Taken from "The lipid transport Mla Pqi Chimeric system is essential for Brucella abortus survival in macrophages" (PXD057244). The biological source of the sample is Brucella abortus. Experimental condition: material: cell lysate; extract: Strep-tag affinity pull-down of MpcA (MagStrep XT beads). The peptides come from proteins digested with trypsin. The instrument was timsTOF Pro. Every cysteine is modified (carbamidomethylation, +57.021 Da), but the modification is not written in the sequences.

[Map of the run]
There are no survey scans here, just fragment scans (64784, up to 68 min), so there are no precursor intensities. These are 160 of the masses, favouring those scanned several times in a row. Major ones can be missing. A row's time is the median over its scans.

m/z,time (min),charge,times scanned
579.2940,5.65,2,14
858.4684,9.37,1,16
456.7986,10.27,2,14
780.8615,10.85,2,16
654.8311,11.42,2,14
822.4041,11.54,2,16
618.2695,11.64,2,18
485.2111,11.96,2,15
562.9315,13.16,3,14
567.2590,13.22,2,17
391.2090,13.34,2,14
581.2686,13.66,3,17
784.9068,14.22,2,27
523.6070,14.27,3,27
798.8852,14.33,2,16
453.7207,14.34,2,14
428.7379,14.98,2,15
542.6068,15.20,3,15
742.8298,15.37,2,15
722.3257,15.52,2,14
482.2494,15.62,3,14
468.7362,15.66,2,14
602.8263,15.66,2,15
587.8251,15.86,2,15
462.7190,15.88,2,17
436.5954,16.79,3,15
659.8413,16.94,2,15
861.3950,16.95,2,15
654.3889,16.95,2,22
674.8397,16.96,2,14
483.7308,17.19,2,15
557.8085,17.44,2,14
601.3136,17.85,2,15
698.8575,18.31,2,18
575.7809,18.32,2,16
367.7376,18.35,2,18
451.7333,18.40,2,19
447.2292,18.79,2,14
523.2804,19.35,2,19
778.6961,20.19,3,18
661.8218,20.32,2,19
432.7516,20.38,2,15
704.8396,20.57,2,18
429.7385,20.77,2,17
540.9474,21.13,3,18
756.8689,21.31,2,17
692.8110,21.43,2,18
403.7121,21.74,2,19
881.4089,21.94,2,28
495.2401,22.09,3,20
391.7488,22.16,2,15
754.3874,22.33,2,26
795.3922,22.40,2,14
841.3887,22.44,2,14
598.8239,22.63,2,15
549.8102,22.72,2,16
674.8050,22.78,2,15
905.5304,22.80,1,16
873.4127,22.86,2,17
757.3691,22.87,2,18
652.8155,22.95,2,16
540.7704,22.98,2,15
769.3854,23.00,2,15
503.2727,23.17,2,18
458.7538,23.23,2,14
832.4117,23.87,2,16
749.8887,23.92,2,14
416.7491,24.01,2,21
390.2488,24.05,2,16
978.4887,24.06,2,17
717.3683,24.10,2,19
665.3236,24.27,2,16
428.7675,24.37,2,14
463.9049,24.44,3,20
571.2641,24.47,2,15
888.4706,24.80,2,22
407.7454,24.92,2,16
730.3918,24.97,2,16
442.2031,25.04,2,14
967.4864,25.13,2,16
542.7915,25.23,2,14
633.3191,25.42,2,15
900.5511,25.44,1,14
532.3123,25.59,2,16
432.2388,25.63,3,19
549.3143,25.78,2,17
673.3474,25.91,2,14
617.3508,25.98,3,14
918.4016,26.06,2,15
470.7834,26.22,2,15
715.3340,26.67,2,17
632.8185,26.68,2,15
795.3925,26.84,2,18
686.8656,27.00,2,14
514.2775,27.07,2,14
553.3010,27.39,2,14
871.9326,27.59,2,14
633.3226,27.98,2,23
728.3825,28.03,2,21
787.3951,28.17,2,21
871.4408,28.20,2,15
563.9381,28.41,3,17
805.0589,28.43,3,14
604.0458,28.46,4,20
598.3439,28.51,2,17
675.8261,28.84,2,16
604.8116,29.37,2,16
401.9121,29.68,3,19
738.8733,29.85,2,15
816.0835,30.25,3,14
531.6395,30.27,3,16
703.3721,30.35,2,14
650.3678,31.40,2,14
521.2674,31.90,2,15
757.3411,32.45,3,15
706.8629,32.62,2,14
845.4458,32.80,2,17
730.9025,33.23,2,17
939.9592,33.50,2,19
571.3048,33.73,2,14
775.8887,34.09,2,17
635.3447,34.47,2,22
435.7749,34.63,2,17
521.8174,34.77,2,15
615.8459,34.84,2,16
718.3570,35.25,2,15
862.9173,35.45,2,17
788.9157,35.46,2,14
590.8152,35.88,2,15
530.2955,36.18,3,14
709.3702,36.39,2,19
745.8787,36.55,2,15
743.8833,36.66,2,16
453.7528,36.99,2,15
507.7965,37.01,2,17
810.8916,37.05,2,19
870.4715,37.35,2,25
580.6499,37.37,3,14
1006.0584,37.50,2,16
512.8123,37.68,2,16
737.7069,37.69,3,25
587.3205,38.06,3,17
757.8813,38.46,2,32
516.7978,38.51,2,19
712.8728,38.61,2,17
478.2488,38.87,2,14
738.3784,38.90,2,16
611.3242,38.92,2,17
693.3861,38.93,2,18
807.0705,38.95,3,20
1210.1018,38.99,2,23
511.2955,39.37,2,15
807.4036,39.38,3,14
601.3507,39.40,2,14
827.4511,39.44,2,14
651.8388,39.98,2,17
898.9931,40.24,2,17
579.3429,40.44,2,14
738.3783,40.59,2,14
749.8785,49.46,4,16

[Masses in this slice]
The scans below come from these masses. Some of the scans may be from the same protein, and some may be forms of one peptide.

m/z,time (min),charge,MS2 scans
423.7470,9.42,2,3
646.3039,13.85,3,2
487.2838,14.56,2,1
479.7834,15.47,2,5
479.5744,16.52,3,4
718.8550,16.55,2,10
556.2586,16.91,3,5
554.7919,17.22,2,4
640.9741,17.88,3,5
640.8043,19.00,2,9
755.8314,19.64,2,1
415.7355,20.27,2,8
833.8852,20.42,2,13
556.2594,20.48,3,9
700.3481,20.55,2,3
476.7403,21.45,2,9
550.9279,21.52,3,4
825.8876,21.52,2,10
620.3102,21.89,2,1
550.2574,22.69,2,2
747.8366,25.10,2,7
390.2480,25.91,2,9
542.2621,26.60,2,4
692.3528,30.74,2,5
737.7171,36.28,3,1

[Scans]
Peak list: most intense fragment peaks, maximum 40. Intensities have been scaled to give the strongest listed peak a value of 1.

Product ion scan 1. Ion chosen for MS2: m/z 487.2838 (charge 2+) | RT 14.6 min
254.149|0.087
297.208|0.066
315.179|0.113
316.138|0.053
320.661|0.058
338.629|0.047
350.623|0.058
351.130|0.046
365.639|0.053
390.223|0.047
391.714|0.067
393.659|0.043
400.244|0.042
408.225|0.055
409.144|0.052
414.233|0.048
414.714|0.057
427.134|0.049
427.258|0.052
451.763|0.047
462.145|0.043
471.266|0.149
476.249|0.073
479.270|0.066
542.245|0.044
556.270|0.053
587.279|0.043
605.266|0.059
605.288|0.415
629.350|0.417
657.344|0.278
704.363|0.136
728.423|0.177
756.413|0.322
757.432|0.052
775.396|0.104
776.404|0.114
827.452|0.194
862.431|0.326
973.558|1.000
Labelled peaks: 320.661 (b5-17^2+), 414.233 (b7^2+), 471.266 (b4), 629.350 (a5), 657.344 (b5), 728.423 (a6), 756.413 (b6), 827.452 (b7), 973.558 (parent)
Proposed peptide: VRTNWVAK - 95%

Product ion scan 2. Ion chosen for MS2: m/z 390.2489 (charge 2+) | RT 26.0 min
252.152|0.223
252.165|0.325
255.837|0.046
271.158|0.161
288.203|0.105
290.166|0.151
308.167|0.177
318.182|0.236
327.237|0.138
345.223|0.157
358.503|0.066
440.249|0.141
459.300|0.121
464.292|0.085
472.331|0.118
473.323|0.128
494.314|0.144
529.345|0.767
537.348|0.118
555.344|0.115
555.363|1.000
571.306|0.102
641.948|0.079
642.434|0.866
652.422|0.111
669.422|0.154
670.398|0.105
Labelled peaks: 288.203 (y2), 290.166 (b3-18), 308.167 (b3), 472.331 (y4), 529.345 (y5), 642.434 (y6)
Proposed peptide: HLGIALR - 98%

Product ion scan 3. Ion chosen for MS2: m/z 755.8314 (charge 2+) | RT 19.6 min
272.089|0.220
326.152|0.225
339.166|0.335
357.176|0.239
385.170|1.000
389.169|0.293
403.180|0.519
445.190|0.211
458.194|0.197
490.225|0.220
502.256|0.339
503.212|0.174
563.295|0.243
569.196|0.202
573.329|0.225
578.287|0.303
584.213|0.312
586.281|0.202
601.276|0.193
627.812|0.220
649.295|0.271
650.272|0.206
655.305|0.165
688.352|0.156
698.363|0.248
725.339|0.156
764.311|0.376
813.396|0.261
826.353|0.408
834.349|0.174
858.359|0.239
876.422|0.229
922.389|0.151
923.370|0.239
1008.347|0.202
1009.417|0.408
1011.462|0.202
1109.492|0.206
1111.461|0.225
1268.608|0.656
Labelled peaks: 272.089 (b3-18), 385.170 (b4-18), 403.180 (b4), 502.256 (b5), 649.295 (y5), 764.311 (y6), 922.389 (y8), 1009.417 (y9)
Proposed peptide: DSSLVSASDPEEM[+15.9949]K - 90%

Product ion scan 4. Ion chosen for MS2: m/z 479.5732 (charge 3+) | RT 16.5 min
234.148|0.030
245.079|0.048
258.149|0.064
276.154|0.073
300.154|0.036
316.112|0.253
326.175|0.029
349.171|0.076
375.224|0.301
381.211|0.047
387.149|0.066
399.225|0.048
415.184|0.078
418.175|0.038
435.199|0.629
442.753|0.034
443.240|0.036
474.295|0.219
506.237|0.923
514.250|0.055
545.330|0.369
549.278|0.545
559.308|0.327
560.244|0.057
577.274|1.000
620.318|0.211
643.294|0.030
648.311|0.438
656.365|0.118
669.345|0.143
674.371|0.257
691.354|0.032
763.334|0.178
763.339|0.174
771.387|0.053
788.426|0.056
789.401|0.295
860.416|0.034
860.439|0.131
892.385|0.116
Labelled peaks: 245.079 (DE internal), 276.154 (y2), 300.154 (EAV internal), 316.112 (ADE internal), 375.224 (y3), 387.149 (AADE internal), 399.225 (EAVV internal), 415.184 (DEAV internal), 418.175 (b3-17), 435.199 (b3), 474.295 (y4), 506.237 (b4), 545.330 (y5), 549.278 (a5), 560.244 (b5-17), 577.274 (b5), 620.318 (a6), 648.311 (b6), 656.365 (y6-18), 674.371 (y6), 763.339 (b7), 771.387 (y7-18), 789.401 (y7), 860.439 (y8), 892.385 (b8)
Proposed peptide: RYDAAADEAVVEK - 99%

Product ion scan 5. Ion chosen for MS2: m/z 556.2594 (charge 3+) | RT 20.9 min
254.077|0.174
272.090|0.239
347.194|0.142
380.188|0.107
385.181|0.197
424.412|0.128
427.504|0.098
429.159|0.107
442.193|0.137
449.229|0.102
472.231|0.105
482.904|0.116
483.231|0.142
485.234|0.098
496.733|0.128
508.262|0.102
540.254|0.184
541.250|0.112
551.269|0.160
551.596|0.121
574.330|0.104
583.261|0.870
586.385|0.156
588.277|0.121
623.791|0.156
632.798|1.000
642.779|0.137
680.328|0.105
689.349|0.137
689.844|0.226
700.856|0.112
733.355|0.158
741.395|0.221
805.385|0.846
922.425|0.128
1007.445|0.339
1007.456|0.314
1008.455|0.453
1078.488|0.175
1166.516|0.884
Labelled peaks: 272.090 (b3-18), 429.159 (SDPE internal), 583.261 (y10^2+), 623.791 (y11-18^2+), 632.798 (y11^2+), 680.328 (y12-18^2+), 689.349 (y12^2+), 741.395 (y6-64), 805.385 (y6), 1007.445 (y8), 1078.488 (y9)
Proposed peptide: DSSLVSASDPEEM[+15.9949]KR - 90%

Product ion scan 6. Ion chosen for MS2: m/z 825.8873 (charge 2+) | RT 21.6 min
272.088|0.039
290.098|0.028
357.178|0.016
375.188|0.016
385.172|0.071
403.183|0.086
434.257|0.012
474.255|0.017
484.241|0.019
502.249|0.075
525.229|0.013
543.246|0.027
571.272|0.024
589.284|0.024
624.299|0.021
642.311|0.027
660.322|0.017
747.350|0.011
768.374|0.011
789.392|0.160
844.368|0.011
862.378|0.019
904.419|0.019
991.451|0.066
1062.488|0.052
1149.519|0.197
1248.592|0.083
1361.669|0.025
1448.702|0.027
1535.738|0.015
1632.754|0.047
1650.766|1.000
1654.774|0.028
Relative to scan 5, this peptide measures about 16.00 Da lighter. Shifted by that mass: scan 5's y6 to 789.392, y8 to 991.451, y9 to 1062.488.
Labelled peaks: 272.088 (b3-18), 290.098 (b3), 375.188 (a4), 385.172 (b4-18), 403.183 (b4), 434.257 (y3), 474.255 (a5), 484.241 (b5-18), 502.249 (b5), 571.272 (b6-18), 589.284 (b6), 642.311 (b7-18), 660.322 (b7), 747.350 (b8), 768.374 (y14^2+), 789.392 (y6), 844.368 (b9-18), 862.378 (b9), 904.419 (y7), 991.451 (y8), 1062.488 (y9), 1149.519 (y10), 1248.592 (y11), 1361.669 (y12), 1448.702 (y13), 1535.738 (y14), 1650.766 (parent)
Proposed peptide: DSSLVSASDPEEMKR - 99%

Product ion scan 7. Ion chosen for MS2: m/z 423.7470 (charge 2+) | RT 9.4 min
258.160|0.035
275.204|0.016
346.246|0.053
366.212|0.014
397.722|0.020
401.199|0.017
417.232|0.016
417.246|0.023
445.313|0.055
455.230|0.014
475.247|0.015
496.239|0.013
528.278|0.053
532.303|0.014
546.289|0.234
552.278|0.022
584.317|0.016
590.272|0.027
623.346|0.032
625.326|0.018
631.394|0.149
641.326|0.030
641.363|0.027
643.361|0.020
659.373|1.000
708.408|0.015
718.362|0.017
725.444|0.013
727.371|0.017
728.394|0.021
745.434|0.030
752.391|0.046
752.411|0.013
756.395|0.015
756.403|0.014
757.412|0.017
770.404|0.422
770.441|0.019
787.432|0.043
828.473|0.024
Labelled peaks: 275.204 (y2), 346.246 (y3), 445.313 (y4), 631.394 (y5), 745.434 (y6)
Proposed peptide: TNWVAKK - 90%

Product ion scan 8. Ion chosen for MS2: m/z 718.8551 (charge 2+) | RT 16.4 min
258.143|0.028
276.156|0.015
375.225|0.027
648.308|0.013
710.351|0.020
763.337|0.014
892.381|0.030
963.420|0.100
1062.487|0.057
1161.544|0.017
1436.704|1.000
Same neutral mass as scan 4, in a different charge state and at about the same time. Shared peaks include scan 4's b6, b7, b8, y2 and y3.
Labelled peaks: 258.143 (y2-18), 276.156 (y2), 375.225 (y3), 648.308 (b6), 763.337 (b7), 892.381 (b8), 963.420 (b9), 1062.487 (b10), 1436.704 (parent)
Proposed peptide: RYDAAADEAVVEK - 99%

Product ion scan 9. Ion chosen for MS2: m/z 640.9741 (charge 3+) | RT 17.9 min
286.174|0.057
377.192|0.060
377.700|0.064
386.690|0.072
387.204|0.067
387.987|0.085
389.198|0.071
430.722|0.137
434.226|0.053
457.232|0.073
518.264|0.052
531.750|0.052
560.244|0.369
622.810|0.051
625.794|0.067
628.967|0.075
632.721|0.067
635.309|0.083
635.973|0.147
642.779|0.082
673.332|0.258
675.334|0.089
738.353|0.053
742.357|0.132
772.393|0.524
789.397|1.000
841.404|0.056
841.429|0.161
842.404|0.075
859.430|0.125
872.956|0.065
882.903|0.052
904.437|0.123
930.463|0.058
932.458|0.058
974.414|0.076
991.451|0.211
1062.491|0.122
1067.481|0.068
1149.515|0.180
Relative to scan 6, the neutral mass is about 270.14 Da heavier. The peaks in common include scan 6's y6, y7, y8, y9 and y10. Moved by the same mass: scan 6's b3 to 560.244 (b5 here), b4 to 673.332 (b6 here), b5 to 772.393 (b7 here), b6 to 859.430 (b8 here), b7 to 930.463 (b9 here).
Labelled peaks: 377.700 (b7-18^2+), 386.690 (y6-17^2+), 531.750 (y9^2+), 560.244 (b5), 635.309 (parent-17^3+), 673.332 (b6), 772.393 (b7), 789.397 (y6), 841.404 (b8-18), 842.404 (b8-17), 859.430 (b8), 904.437 (y7), 930.463 (b9), 974.414 (y8-17), 991.451 (y8), 1062.491 (y9), 1149.515 (y10)
Proposed peptide: NRDSSLVSASDPEEMKR - 90%

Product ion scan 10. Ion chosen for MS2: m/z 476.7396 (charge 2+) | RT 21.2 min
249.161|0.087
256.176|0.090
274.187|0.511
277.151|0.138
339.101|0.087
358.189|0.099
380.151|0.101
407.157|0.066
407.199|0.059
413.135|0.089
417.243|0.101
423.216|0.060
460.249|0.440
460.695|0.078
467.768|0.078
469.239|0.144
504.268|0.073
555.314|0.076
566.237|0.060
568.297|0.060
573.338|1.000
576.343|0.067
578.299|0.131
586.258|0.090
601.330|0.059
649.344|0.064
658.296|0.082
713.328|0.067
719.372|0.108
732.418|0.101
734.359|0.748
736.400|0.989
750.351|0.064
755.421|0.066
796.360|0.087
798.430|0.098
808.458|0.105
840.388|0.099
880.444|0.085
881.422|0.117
Labelled peaks: 256.176 (y2-18), 274.187 (y2), 380.151 (b3), 460.249 (y4), 573.338 (y5), 719.372 (y6-17), 736.400 (y6)
Proposed peptide: SEYLADVR - 98%

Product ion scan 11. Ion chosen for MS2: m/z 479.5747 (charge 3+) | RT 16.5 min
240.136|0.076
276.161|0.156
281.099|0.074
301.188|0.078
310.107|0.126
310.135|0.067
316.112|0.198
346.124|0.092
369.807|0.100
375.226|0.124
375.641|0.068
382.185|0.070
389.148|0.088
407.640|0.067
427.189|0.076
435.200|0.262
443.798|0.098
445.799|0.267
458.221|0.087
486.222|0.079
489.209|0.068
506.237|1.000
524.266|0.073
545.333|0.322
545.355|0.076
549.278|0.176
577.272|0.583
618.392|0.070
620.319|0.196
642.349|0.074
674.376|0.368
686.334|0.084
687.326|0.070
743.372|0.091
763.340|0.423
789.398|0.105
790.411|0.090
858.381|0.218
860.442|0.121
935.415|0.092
Same precursor as scan 4 and at about the same time. The peaks in common include that scan's b5, b7, y2, y3, y5, y6, y7 and y8.
Labelled peaks: 276.161 (y2), 375.226 (y3), 435.200 (b3), 489.209 (b4-17), 506.237 (b4), 545.333 (y5), 549.278 (a5), 577.272 (b5), 674.376 (y6), 763.340 (b7), 789.398 (y7), 860.442 (y8)
Proposed peptide: RYDAAADEAVVEK - 99%

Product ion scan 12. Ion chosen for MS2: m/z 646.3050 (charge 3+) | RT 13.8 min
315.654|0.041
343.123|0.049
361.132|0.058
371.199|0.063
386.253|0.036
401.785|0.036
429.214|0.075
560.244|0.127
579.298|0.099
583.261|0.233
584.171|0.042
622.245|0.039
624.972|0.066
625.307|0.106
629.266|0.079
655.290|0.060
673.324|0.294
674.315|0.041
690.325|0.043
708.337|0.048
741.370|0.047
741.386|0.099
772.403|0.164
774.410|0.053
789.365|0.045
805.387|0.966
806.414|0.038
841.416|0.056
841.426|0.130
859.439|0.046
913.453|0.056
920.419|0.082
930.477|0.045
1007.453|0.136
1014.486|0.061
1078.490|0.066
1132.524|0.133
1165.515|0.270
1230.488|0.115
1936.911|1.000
Relative to scan 9, the neutral mass is about 15.99 Da heavier. Shared peaks include scan 9's b5, b6, b7, b8 and b9. Moved by the same mass: scan 9's y6 to 805.387, y7 to 920.419, y8 to 1007.453, y9 to 1078.490, y10 to 1165.515.
Labelled peaks: 386.253 (y3-64), 560.244 (b5), 579.298 (y4), 583.261 (y10^2+), 624.972 (parent-64^3+), 625.307 (parent-64^3+ 13C), 673.324 (b6), 690.325 (y5-18), 708.337 (y5), 772.403 (b7), 805.387 (y6), 841.416 (b8-18), 859.439 (b8), 913.453 (b9-17), 920.419 (y7), 930.477 (b9), 1007.453 (y8), 1014.486 (y9-64), 1078.490 (y9), 1132.524 (b11), 1165.515 (y10), 1936.911 (parent)
Proposed peptide: NRDSSLVSASDPEEM[+15.9949]KR - 99%

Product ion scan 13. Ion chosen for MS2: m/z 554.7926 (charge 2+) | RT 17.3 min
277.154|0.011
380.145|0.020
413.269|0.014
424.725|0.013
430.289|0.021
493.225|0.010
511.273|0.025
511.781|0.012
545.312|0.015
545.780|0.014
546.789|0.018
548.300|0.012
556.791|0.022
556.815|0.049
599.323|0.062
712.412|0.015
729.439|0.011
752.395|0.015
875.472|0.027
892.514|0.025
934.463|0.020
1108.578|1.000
Against scan 10, this peptide measures about 156.11 Da heavier. Recurring here: scan 10's b3. Shifted by that mass: that scan's y2 to 430.289 (y3 here), y5 to 729.439 (y6 here), y6 to 892.514 (y7 here).
Labelled peaks: 380.145 (b3), 413.269 (y3-17), 430.289 (y3), 493.225 (b4), 511.273 (y8^2+), 545.312 (y4), 545.780 (parent-18^2+), 599.323 (y5-17), 712.412 (y6-17), 729.439 (y6), 875.472 (y7-17), 892.514 (y7), 934.463 (b8), 1108.578 (parent)
Proposed peptide: SEYLADVRR - 99%

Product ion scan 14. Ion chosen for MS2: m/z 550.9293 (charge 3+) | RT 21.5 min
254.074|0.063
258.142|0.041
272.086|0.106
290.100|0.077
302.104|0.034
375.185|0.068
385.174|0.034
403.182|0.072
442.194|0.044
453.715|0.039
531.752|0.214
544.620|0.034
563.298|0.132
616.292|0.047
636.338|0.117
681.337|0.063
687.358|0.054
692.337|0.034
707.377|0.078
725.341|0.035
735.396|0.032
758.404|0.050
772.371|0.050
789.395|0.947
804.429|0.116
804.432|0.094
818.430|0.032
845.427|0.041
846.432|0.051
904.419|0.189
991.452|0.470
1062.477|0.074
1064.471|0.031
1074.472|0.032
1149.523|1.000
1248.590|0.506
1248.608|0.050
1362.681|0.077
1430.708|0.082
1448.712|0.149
Same neutral mass as scan 6, at another charge and at about the same time. The peaks in common include scan 6's b3, b4, y6, y7, y8, y10, y11 and y13.
Labelled peaks: 272.086 (b3-18), 290.100 (b3), 375.185 (a4), 385.174 (b4-18), 403.182 (b4), 531.752 (y9^2+), 563.298 (y4), 616.292 (y11-17^2+), 681.337 (y12^2+), 692.337 (y5), 772.371 (y6-17), 789.395 (y6), 904.419 (y7), 991.452 (y8), 1149.523 (y10), 1248.590 (y11), 1430.708 (y13-18), 1448.712 (y13)
Proposed peptide: DSSLVSASDPEEMKR - 99%
Another precursor seems to contribute: YAGRPAAASPATGLMSK, charge 3, m/z 550.29; its peaks: 636.338 (y6), 687.358 (b7), 707.377 (y7), 804.429 (y8), 845.427 (b9)

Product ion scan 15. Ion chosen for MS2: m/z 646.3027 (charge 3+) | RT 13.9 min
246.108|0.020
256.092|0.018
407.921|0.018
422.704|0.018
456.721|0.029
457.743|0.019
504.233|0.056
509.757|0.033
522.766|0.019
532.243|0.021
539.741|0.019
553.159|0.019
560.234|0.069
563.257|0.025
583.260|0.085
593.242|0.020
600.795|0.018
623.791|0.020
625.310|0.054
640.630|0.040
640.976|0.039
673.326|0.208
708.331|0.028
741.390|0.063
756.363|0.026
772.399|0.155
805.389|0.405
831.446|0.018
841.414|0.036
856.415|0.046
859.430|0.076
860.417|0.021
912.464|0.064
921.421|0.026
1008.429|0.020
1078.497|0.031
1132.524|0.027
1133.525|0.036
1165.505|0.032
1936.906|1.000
The same precursor as scan 12 and at about the same time. Shared peaks include scan 12's b7, b8, b11, y5, y6, y9, y10 and y10^2+.
Labelled peaks: 246.108 (SAS internal), 504.233 (y8^2+), 532.243 (a5), 539.741 (y9^2+), 560.234 (b5), 583.260 (y10^2+), 623.791 (y11-18^2+), 640.630 (parent-17^3+), 673.326 (b6), 708.331 (y5), 741.390 (y6-64), 772.399 (b7), 805.389 (y6), 841.414 (b8-18), 856.415 (y7-64), 859.430 (b8), 912.464 (b9-18), 1078.497 (y9), 1132.524 (b11), 1133.525 (b11 13C), 1165.505 (y10), 1936.906 (parent)
Proposed peptide: NRDSSLVSASDPEEM[+15.9949]KR - 90%

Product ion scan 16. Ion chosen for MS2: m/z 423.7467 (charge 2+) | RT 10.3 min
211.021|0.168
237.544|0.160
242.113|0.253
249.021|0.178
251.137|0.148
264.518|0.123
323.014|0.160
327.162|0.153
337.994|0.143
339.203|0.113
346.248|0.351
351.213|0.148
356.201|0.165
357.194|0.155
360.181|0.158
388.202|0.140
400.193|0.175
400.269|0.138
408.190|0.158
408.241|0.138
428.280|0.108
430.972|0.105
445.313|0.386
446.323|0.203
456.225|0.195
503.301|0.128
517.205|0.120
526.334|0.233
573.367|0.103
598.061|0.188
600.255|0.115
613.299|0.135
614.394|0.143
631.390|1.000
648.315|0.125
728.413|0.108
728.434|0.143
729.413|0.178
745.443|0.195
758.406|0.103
Same precursor as scan 7. Recurring here: that scan's y3, y4, y5 and y6.
Labelled peaks: 346.248 (y3), 357.194 (WVA internal), 428.280 (y4-17), 445.313 (y4), 631.390 (y5), 728.413 (y6-17), 745.443 (y6)
Proposed peptide: TNWVAKK - 98%

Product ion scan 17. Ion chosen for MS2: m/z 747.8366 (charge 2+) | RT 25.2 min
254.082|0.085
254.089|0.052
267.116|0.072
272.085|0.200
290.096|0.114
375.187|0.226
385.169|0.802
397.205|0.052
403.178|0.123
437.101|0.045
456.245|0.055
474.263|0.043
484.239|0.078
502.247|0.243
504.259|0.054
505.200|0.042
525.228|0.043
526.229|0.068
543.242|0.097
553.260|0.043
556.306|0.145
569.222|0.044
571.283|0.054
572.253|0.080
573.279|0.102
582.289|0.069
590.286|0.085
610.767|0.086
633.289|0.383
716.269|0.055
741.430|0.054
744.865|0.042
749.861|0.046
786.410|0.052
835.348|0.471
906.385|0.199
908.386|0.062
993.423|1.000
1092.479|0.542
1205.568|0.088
Against scan 3, the neutral mass is about 15.99 Da lighter. Recurring here: that scan's b4 and b5. Shifted by that mass: that scan's y8 to 906.385, y9 to 993.423.
Labelled peaks: 272.085 (b3-18), 290.096 (b3), 375.187 (a4), 385.169 (b4-18), 403.178 (b4), 484.239 (b5-18), 502.247 (b5), 571.283 (b6-18), 633.289 (y5), 835.348 (y7), 906.385 (y8), 993.423 (y9), 1092.479 (y10), 1205.568 (y11)
Proposed peptide: DSSLVSASDPEEMK - 90%

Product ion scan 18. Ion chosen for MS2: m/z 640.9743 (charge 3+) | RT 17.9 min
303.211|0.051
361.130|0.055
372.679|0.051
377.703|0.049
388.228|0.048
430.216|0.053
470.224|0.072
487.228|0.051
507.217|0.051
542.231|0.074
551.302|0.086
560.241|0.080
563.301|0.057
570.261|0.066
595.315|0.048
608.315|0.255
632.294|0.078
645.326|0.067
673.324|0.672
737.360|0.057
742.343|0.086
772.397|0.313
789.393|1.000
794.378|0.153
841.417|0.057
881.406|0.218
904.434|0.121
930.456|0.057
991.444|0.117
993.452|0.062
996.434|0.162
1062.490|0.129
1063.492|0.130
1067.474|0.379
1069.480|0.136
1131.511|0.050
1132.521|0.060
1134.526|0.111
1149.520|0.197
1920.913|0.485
Same precursor as scan 9 and at about the same time. Recurring here: scan 9's b6, b7, b9, y6, y7, y8, y9 and y10.
Labelled peaks: 303.211 (y2), 377.703 (b7-18^2+), 430.216 (b8^2+), 487.228 (y8-18^2+), 542.231 (b5-18), 560.241 (b5), 563.301 (y4), 645.326 (a6), 673.324 (b6), 772.397 (b7), 789.393 (y6), 841.417 (b8-18), 904.434 (y7), 930.456 (b9), 991.444 (y8), 1062.490 (y9), 1063.492 (y9 13C), 1131.511 (y10-18), 1132.521 (b11), 1149.520 (y10), 1920.913 (parent)
Proposed peptide: NRDSSLVSASDPEEMKR - 99%
Another precursor seems to contribute: TIADSGEGYVNR, charge 2, m/z 641.31; its peaks: 388.228 (y3), 608.315 (y5), 737.360 (y6), 794.378 (y7), 881.406 (y8), 993.452 (b10), 996.434 (y9), 1067.474 (y10)

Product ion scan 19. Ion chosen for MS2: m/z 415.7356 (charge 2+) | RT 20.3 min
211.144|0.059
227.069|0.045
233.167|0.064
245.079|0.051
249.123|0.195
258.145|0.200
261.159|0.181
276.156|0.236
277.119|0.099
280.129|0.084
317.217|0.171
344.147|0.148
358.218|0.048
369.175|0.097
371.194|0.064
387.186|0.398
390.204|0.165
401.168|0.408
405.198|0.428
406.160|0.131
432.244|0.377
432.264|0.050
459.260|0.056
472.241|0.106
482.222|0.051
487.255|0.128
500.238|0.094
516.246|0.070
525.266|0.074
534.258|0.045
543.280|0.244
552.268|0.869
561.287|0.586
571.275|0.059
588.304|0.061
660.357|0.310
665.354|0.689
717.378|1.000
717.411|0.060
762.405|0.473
Labelled peaks: 317.217 (y3), 344.147 (VED internal), 401.168 (GVED internal), 432.244 (y4), 543.280 (y5-18), 561.287 (y5), 660.357 (y6), 717.378 (y7)
Proposed peptide: LGVEDVAK - 99%

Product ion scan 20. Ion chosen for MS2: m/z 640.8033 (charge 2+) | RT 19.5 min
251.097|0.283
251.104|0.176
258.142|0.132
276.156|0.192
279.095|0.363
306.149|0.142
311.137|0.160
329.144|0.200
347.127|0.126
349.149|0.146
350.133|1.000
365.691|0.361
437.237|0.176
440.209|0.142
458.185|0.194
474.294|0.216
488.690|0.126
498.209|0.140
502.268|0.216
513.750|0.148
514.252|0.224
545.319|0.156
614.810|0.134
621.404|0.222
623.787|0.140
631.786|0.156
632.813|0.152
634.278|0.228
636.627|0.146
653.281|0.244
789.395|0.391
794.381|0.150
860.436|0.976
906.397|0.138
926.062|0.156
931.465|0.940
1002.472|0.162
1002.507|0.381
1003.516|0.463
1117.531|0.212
Relative to scan 4, this peptide measures about 156.11 Da lighter. The peaks in common include scan 4's y2, y4, y5, y7 and y8. Moved by the same mass: that scan's b3 to 279.095 (b2 here), b4 to 350.133 (b3 here).
Labelled peaks: 251.104 (a2), 258.142 (y2-18), 276.156 (y2), 279.095 (b2), 329.144 (DAAA internal), 350.133 (b3), 474.294 (y4), 545.319 (y5), 789.395 (y7), 860.436 (y8), 906.397 (b9), 931.465 (y9), 1002.507 (y10), 1003.516 (y10 13C), 1117.531 (y11)
Proposed peptide: YDAAADEAVVEK - 99%

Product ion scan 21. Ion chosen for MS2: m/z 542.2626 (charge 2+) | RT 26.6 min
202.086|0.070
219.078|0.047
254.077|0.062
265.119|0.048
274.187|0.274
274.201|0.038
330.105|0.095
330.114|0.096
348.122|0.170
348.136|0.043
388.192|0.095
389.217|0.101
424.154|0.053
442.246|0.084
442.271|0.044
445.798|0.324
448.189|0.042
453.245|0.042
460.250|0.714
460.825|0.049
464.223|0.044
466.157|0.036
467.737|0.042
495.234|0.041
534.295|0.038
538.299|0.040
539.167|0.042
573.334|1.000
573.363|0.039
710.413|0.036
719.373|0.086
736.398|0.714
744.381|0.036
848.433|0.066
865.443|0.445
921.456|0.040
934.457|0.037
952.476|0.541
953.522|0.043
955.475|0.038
Relative to scan 10, this peptide measures about 131.05 Da heavier. Shared peaks include scan 10's y2, y4, y5 and y6.
Labelled peaks: 219.078 (b2), 274.187 (y2), 330.114 (b3-18), 348.122 (b3), 389.217 (y3), 460.250 (y4), 467.737 (y8-18^2+), 573.334 (y5), 719.373 (y6-17), 736.398 (y6), 865.443 (y7), 934.457 (y8-18), 952.476 (y8)
Proposed peptide: MSEYLADVR - 99%

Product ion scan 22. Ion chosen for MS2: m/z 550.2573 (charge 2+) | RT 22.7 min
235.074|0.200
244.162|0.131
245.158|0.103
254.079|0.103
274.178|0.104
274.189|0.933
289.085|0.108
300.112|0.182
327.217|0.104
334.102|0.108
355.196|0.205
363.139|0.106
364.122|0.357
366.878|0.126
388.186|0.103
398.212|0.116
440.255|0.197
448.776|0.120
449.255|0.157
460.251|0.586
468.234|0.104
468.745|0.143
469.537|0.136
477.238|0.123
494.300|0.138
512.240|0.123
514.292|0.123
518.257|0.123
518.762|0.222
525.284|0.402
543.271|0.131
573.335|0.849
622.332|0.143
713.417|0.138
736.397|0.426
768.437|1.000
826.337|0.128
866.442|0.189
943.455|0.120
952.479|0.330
Relative to scan 21, this peptide measures about 15.99 Da heavier. Shared peaks include that scan's y2, y4, y5, y6 and y8. Shifted by that mass: that scan's b2 to 235.074.
Labelled peaks: 235.074 (b2), 274.189 (y2), 364.122 (b3), 460.251 (y4), 468.234 (y8-17^2+), 477.238 (EYLA internal), 518.257 (parent-64^2+), 573.335 (y5), 736.397 (y6), 826.337 (b7), 952.479 (y8)
Proposed peptide: M[+15.9949]SEYLADVR - 99%

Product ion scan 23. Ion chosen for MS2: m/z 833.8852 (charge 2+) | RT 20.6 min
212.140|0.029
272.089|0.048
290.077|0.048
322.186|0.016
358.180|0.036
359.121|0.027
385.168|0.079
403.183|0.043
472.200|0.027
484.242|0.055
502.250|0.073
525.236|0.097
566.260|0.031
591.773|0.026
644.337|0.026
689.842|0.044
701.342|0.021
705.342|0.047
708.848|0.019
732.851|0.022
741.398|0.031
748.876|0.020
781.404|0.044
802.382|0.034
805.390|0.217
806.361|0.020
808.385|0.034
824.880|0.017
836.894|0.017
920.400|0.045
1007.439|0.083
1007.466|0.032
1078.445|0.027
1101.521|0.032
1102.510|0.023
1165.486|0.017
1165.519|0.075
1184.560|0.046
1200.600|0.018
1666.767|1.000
Compared with scan 14, this peptide measures about 15.99 Da heavier. Shared peaks include that scan's b4. Moved by the same mass: that scan's y6 to 805.390, y7 to 920.400, y8 to 1007.439, y10 to 1165.519.
Labelled peaks: 272.089 (b3-18), 385.168 (b4-18), 403.183 (b4), 484.242 (b5-18), 502.250 (b5), 644.337 (y5-64), 732.851 (y13^2+), 805.390 (y6), 824.880 (parent-18^2+), 920.400 (y7), 1007.439 (y8), 1101.521 (y10-64), 1165.519 (y10), 1666.767 (parent)
Proposed peptide: DSSLVSASDPEEM[+15.9949]KR - 90%

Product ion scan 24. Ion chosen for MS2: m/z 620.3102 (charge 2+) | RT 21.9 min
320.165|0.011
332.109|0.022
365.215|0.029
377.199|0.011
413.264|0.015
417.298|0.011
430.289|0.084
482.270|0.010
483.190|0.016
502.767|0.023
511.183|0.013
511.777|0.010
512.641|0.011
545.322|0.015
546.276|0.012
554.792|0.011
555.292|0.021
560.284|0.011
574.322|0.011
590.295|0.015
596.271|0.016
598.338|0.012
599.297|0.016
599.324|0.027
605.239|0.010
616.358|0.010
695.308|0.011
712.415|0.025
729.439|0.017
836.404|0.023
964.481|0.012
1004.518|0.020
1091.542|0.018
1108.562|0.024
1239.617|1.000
Relative to scan 13, the neutral mass is about 131.04 Da heavier. The peaks in common include that scan's y3, y4 and y6. Moved by the same mass: scan 13's b3 to 511.183 (b4 here).
Labelled peaks: 365.215 (y6^2+), 413.264 (y3-17), 430.289 (y3), 483.190 (a4), 502.767 (y8-17^2+), 511.183 (b4), 545.322 (y4), 546.276 (y9-17^2+), 554.792 (y9^2+), 598.338 (y5-18), 599.324 (y5-17), 616.358 (y5), 695.308 (b6), 712.415 (y6-17), 729.439 (y6), 1004.518 (y8-17), 1091.542 (y9-17), 1108.562 (y9), 1239.617 (parent)
Proposed peptide: MSEYLADVRR - 99%

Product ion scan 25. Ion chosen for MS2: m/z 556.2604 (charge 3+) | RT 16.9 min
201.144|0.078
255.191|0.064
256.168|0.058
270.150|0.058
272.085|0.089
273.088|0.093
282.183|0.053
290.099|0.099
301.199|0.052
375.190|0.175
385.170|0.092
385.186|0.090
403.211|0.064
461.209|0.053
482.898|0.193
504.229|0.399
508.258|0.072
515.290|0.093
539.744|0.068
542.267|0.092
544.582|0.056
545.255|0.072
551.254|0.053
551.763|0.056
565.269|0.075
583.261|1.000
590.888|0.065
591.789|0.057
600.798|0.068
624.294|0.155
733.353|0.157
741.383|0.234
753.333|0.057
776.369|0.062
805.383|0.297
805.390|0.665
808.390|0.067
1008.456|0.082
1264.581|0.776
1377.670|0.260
Relative to scan 14, the neutral mass is about 15.99 Da heavier. Shared peaks include scan 14's b3. Moved by the same mass, divided by the ion's charge: scan 14's y6 to 805.390, y9^2+ to 539.744, y11 to 1264.581.
Labelled peaks: 272.085 (b3-18), 290.099 (b3), 385.170 (b4-18), 504.229 (y8^2+), 515.290 (y4-64), 539.744 (y9^2+), 583.261 (y10^2+), 776.369 (y14^2+), 805.390 (y6), 1264.581 (y11), 1377.670 (y12)
Proposed peptide: DSSLVSASDPEEM[+15.9949]KR - 99%

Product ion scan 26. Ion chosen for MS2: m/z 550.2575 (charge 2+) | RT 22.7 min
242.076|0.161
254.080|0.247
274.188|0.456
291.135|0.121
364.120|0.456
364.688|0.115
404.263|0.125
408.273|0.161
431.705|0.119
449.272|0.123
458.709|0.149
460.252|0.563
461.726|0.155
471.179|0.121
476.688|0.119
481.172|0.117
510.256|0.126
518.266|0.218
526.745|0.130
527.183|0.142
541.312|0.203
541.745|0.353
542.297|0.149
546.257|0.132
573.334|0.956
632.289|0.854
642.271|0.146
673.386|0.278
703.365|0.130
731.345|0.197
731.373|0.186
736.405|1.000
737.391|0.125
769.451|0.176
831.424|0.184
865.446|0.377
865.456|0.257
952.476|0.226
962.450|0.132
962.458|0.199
The same precursor as scan 22 and at about the same time. The peaks in common include that scan's b3, y2, y4, y5, y6 and y8.
Labelled peaks: 274.188 (y2), 364.120 (b3), 460.252 (y4), 527.183 (b4), 541.745 (parent-17^2+), 573.334 (y5), 736.405 (y6), 865.446 (y7), 952.476 (y8)
Proposed peptide: M[+15.9949]SEYLADVR - 99%

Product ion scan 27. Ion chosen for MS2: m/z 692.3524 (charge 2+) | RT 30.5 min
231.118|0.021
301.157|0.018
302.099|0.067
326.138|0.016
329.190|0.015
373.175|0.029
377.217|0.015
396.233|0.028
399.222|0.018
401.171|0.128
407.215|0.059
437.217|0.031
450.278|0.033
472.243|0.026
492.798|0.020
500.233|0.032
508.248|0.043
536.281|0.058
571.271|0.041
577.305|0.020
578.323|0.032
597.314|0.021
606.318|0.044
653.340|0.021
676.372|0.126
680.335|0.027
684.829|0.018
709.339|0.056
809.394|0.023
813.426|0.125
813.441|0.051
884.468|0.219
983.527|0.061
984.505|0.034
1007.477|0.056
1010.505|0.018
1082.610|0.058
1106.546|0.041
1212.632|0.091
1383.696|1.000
Labelled peaks: 302.099 (b3), 377.217 (y3), 399.222 (EVVA internal), 401.171 (b4), 407.215 (y7^2+), 500.233 (b5), 571.271 (b6), 577.305 (y5), 597.314 (y11-18^2+), 606.318 (y11^2+), 676.372 (y6), 813.426 (y7), 884.468 (y8), 983.527 (y9), 1007.477 (b10), 1082.610 (y10), 1106.546 (b11), 1383.696 (parent)
Proposed peptide: GDEVVAHVAEVMK - 99%

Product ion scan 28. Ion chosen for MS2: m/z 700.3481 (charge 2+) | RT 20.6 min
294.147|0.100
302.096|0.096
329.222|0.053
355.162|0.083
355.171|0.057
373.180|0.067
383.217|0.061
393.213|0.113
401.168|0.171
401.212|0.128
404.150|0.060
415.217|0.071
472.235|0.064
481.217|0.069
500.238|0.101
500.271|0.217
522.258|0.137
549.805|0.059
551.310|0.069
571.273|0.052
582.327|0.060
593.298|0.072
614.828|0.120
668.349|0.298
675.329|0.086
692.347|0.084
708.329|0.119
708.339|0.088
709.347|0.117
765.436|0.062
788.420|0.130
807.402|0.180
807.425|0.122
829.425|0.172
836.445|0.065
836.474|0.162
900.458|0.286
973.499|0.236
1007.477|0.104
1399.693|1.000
Compared with scan 27, this peptide measures about 15.99 Da heavier. Recurring here: scan 27's b3, b4, b5, b6 and b10. Moved by the same mass, divided by the ion's charge: scan 27's y3 to 393.213, y5 to 593.298, y7 to 829.425, y7^2+ to 415.217, y8 to 900.458.
Labelled peaks: 294.147 (y2), 302.096 (b3), 383.217 (y7-64^2+), 393.213 (y3), 401.168 (b4), 415.217 (y7^2+), 500.238 (b5), 500.271 (y9^2+), 522.258 (y4), 549.805 (y10^2+), 571.273 (b6), 593.298 (y5), 668.349 (parent-64^2+), 675.329 (y6-17), 708.329 (b7), 807.402 (b8), 829.425 (y7), 900.458 (y8), 1007.477 (b10), 1399.693 (parent)
Proposed peptide: GDEVVAHVAEVM[+15.9949]K - 99%

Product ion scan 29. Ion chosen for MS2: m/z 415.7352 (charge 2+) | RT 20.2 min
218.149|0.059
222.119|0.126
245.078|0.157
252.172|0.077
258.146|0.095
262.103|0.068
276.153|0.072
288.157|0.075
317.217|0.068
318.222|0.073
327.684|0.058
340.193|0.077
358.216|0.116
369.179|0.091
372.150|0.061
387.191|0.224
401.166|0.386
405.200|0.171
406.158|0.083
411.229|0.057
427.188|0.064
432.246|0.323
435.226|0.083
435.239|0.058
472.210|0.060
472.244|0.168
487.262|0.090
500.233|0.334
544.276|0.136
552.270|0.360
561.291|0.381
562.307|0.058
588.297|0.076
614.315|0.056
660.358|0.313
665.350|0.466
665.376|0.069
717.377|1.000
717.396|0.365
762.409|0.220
Same precursor as scan 19 and at about the same time. The peaks in common include that scan's y3, y4, y5, y6 and y7.
Labelled peaks: 218.149 (y2), 252.172 (b3-18), 317.217 (y3), 401.166 (GVED internal), 432.246 (y4), 561.291 (y5), 660.358 (y6), 717.377 (y7)
Proposed peptide: LGVEDVAK - 99%

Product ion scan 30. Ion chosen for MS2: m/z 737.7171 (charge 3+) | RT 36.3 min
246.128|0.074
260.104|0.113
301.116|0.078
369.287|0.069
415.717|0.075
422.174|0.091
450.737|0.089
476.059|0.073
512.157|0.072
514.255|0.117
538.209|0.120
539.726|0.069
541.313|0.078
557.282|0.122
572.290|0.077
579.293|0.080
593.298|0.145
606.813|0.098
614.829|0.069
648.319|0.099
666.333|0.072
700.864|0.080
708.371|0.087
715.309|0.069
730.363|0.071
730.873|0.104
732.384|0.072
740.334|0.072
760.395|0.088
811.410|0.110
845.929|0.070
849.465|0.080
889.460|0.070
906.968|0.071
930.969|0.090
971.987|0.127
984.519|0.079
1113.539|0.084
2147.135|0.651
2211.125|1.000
Labelled peaks: 450.737 (y8^2+), 514.255 (b5), 557.282 (b11^2+), 593.298 (y5), 606.813 (b12^2+), 760.395 (b15^2+), 811.410 (y7-18), 849.465 (y16^2+), 906.968 (y17^2+), 984.519 (b10), 1113.539 (b11)
Proposed peptide: LGVEDVAKGDEVVAHVAEVM[+15.9949]K - 90%

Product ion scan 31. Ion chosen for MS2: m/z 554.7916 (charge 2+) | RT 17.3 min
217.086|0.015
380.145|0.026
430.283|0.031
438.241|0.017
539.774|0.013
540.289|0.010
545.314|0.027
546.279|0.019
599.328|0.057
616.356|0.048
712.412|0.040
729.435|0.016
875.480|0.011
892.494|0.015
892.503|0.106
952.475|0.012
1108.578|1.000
Same precursor as scan 13 and at about the same time. Shared peaks include scan 13's b3, y3, y4, y6 and y7.
Labelled peaks: 217.086 (b2), 380.145 (b3), 430.283 (y3), 438.241 (y7-17^2+), 545.314 (y4), 546.279 (parent-17^2+), 599.328 (y5-17), 616.356 (y5), 712.412 (y6-17), 729.435 (y6), 875.480 (y7-17), 892.503 (y7), 1108.578 (parent)
Proposed peptide: SEYLADVRR - 99%

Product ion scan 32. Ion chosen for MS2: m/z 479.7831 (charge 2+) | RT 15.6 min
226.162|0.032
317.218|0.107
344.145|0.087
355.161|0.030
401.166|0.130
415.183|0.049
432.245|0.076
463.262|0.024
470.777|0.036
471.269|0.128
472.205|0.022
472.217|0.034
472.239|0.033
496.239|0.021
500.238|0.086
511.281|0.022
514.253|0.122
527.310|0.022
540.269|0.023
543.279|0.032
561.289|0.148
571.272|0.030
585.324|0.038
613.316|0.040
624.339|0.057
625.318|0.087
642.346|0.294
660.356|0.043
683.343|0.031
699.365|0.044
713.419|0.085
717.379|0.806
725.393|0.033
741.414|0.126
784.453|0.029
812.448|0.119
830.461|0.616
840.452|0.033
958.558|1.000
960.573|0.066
Against scan 19, the neutral mass is about 128.10 Da heavier. Shared peaks include scan 19's y3, y4, y5, y6 and y7.
Labelled peaks: 317.218 (y3), 344.145 (VED internal), 401.166 (GVED internal), 415.183 (EDVA internal), 432.245 (y4), 470.777 (parent-18^2+), 471.269 (parent-17^2+), 543.279 (y5-18), 561.289 (y5), 624.339 (b6-18), 625.318 (b6-17), 642.346 (b6), 660.356 (y6), 699.365 (y7-18), 713.419 (a7), 717.379 (y7), 741.414 (b7), 784.453 (a8), 812.448 (b8), 830.461 (y8), 958.558 (parent)
Proposed peptide: KLGVEDVAK - 99%

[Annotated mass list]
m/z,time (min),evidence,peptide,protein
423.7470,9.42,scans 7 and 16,TNWVAKK,DUF2853 domain-containing protein (Q57CA8)
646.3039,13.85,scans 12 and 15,NRDSSLVSASDPEEM[+15.9949]KR,DUF2853 domain-containing protein (Q57CA8)
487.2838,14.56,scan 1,VRTNWVAK,DUF2853 domain-containing protein (Q57CA8)
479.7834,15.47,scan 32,KLGVEDVAK,DUF2853 domain-containing protein (Q57CA8)
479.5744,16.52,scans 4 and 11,RYDAAADEAVVEK,DUF2853 domain-containing protein (Q57CA8)
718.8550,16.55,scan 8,RYDAAADEAVVEK,DUF2853 domain-containing protein (Q57CA8)
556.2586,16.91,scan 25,DSSLVSASDPEEM[+15.9949]KR,DUF2853 domain-containing protein (Q57CA8)
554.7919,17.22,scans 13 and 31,SEYLADVRR,DUF2853 domain-containing protein (Q57CA8)
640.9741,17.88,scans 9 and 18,NRDSSLVSASDPEEMKR,DUF2853 domain-containing protein (Q57CA8)
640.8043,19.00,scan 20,YDAAADEAVVEK,DUF2853 domain-containing protein (Q57CA8)
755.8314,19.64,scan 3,DSSLVSASDPEEM[+15.9949]K,DUF2853 domain-containing protein (Q57CA8)
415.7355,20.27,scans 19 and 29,LGVEDVAK,DUF2853 domain-containing protein (Q57CA8)
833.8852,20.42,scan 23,DSSLVSASDPEEM[+15.9949]KR,DUF2853 domain-containing protein (Q57CA8)
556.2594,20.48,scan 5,DSSLVSASDPEEM[+15.9949]KR,DUF2853 domain-containing protein (Q57CA8)
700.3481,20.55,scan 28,GDEVVAHVAEVM[+15.9949]K,DUF2853 domain-containing protein (Q57CA8)
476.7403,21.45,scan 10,SEYLADVR,DUF2853 domain-containing protein (Q57CA8)
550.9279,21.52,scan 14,DSSLVSASDPEEMKR,DUF2853 domain-containing protein (Q57CA8)
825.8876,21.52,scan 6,DSSLVSASDPEEMKR,DUF2853 domain-containing protein (Q57CA8)
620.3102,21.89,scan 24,MSEYLADVRR,DUF2853 domain-containing protein (Q57CA8)
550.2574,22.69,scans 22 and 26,M[+15.9949]SEYLADVR,DUF2853 domain-containing protein (Q57CA8)
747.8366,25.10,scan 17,DSSLVSASDPEEMK,DUF2853 domain-containing protein (Q57CA8)
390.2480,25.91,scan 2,HLGIALR,DUF2853 domain-containing protein (Q57CA8)
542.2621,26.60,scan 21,MSEYLADVR,DUF2853 domain-containing protein (Q57CA8)
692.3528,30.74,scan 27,GDEVVAHVAEVMK,DUF2853 domain-containing protein (Q57CA8)
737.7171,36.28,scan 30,LGVEDVAKGDEVVAHVAEVM[+15.9949]K,DUF2853 domain-containing protein (Q57CA8)

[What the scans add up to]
- Scans 1, 2, 3, 4, 5, 6, 7, 8, 9, 10, 11, 12, 13, 14, 15, 16, 17, 18, 19, 20, 21, 22, 23, 24, 25, 26, 27, 28, 29, 30, 31 and 32: 16 peptides of DUF2853 domain-containing protein (BruAb1_1395, Q57CA8). These scans cover residues 1-22 and 26-79 of its 103 residues.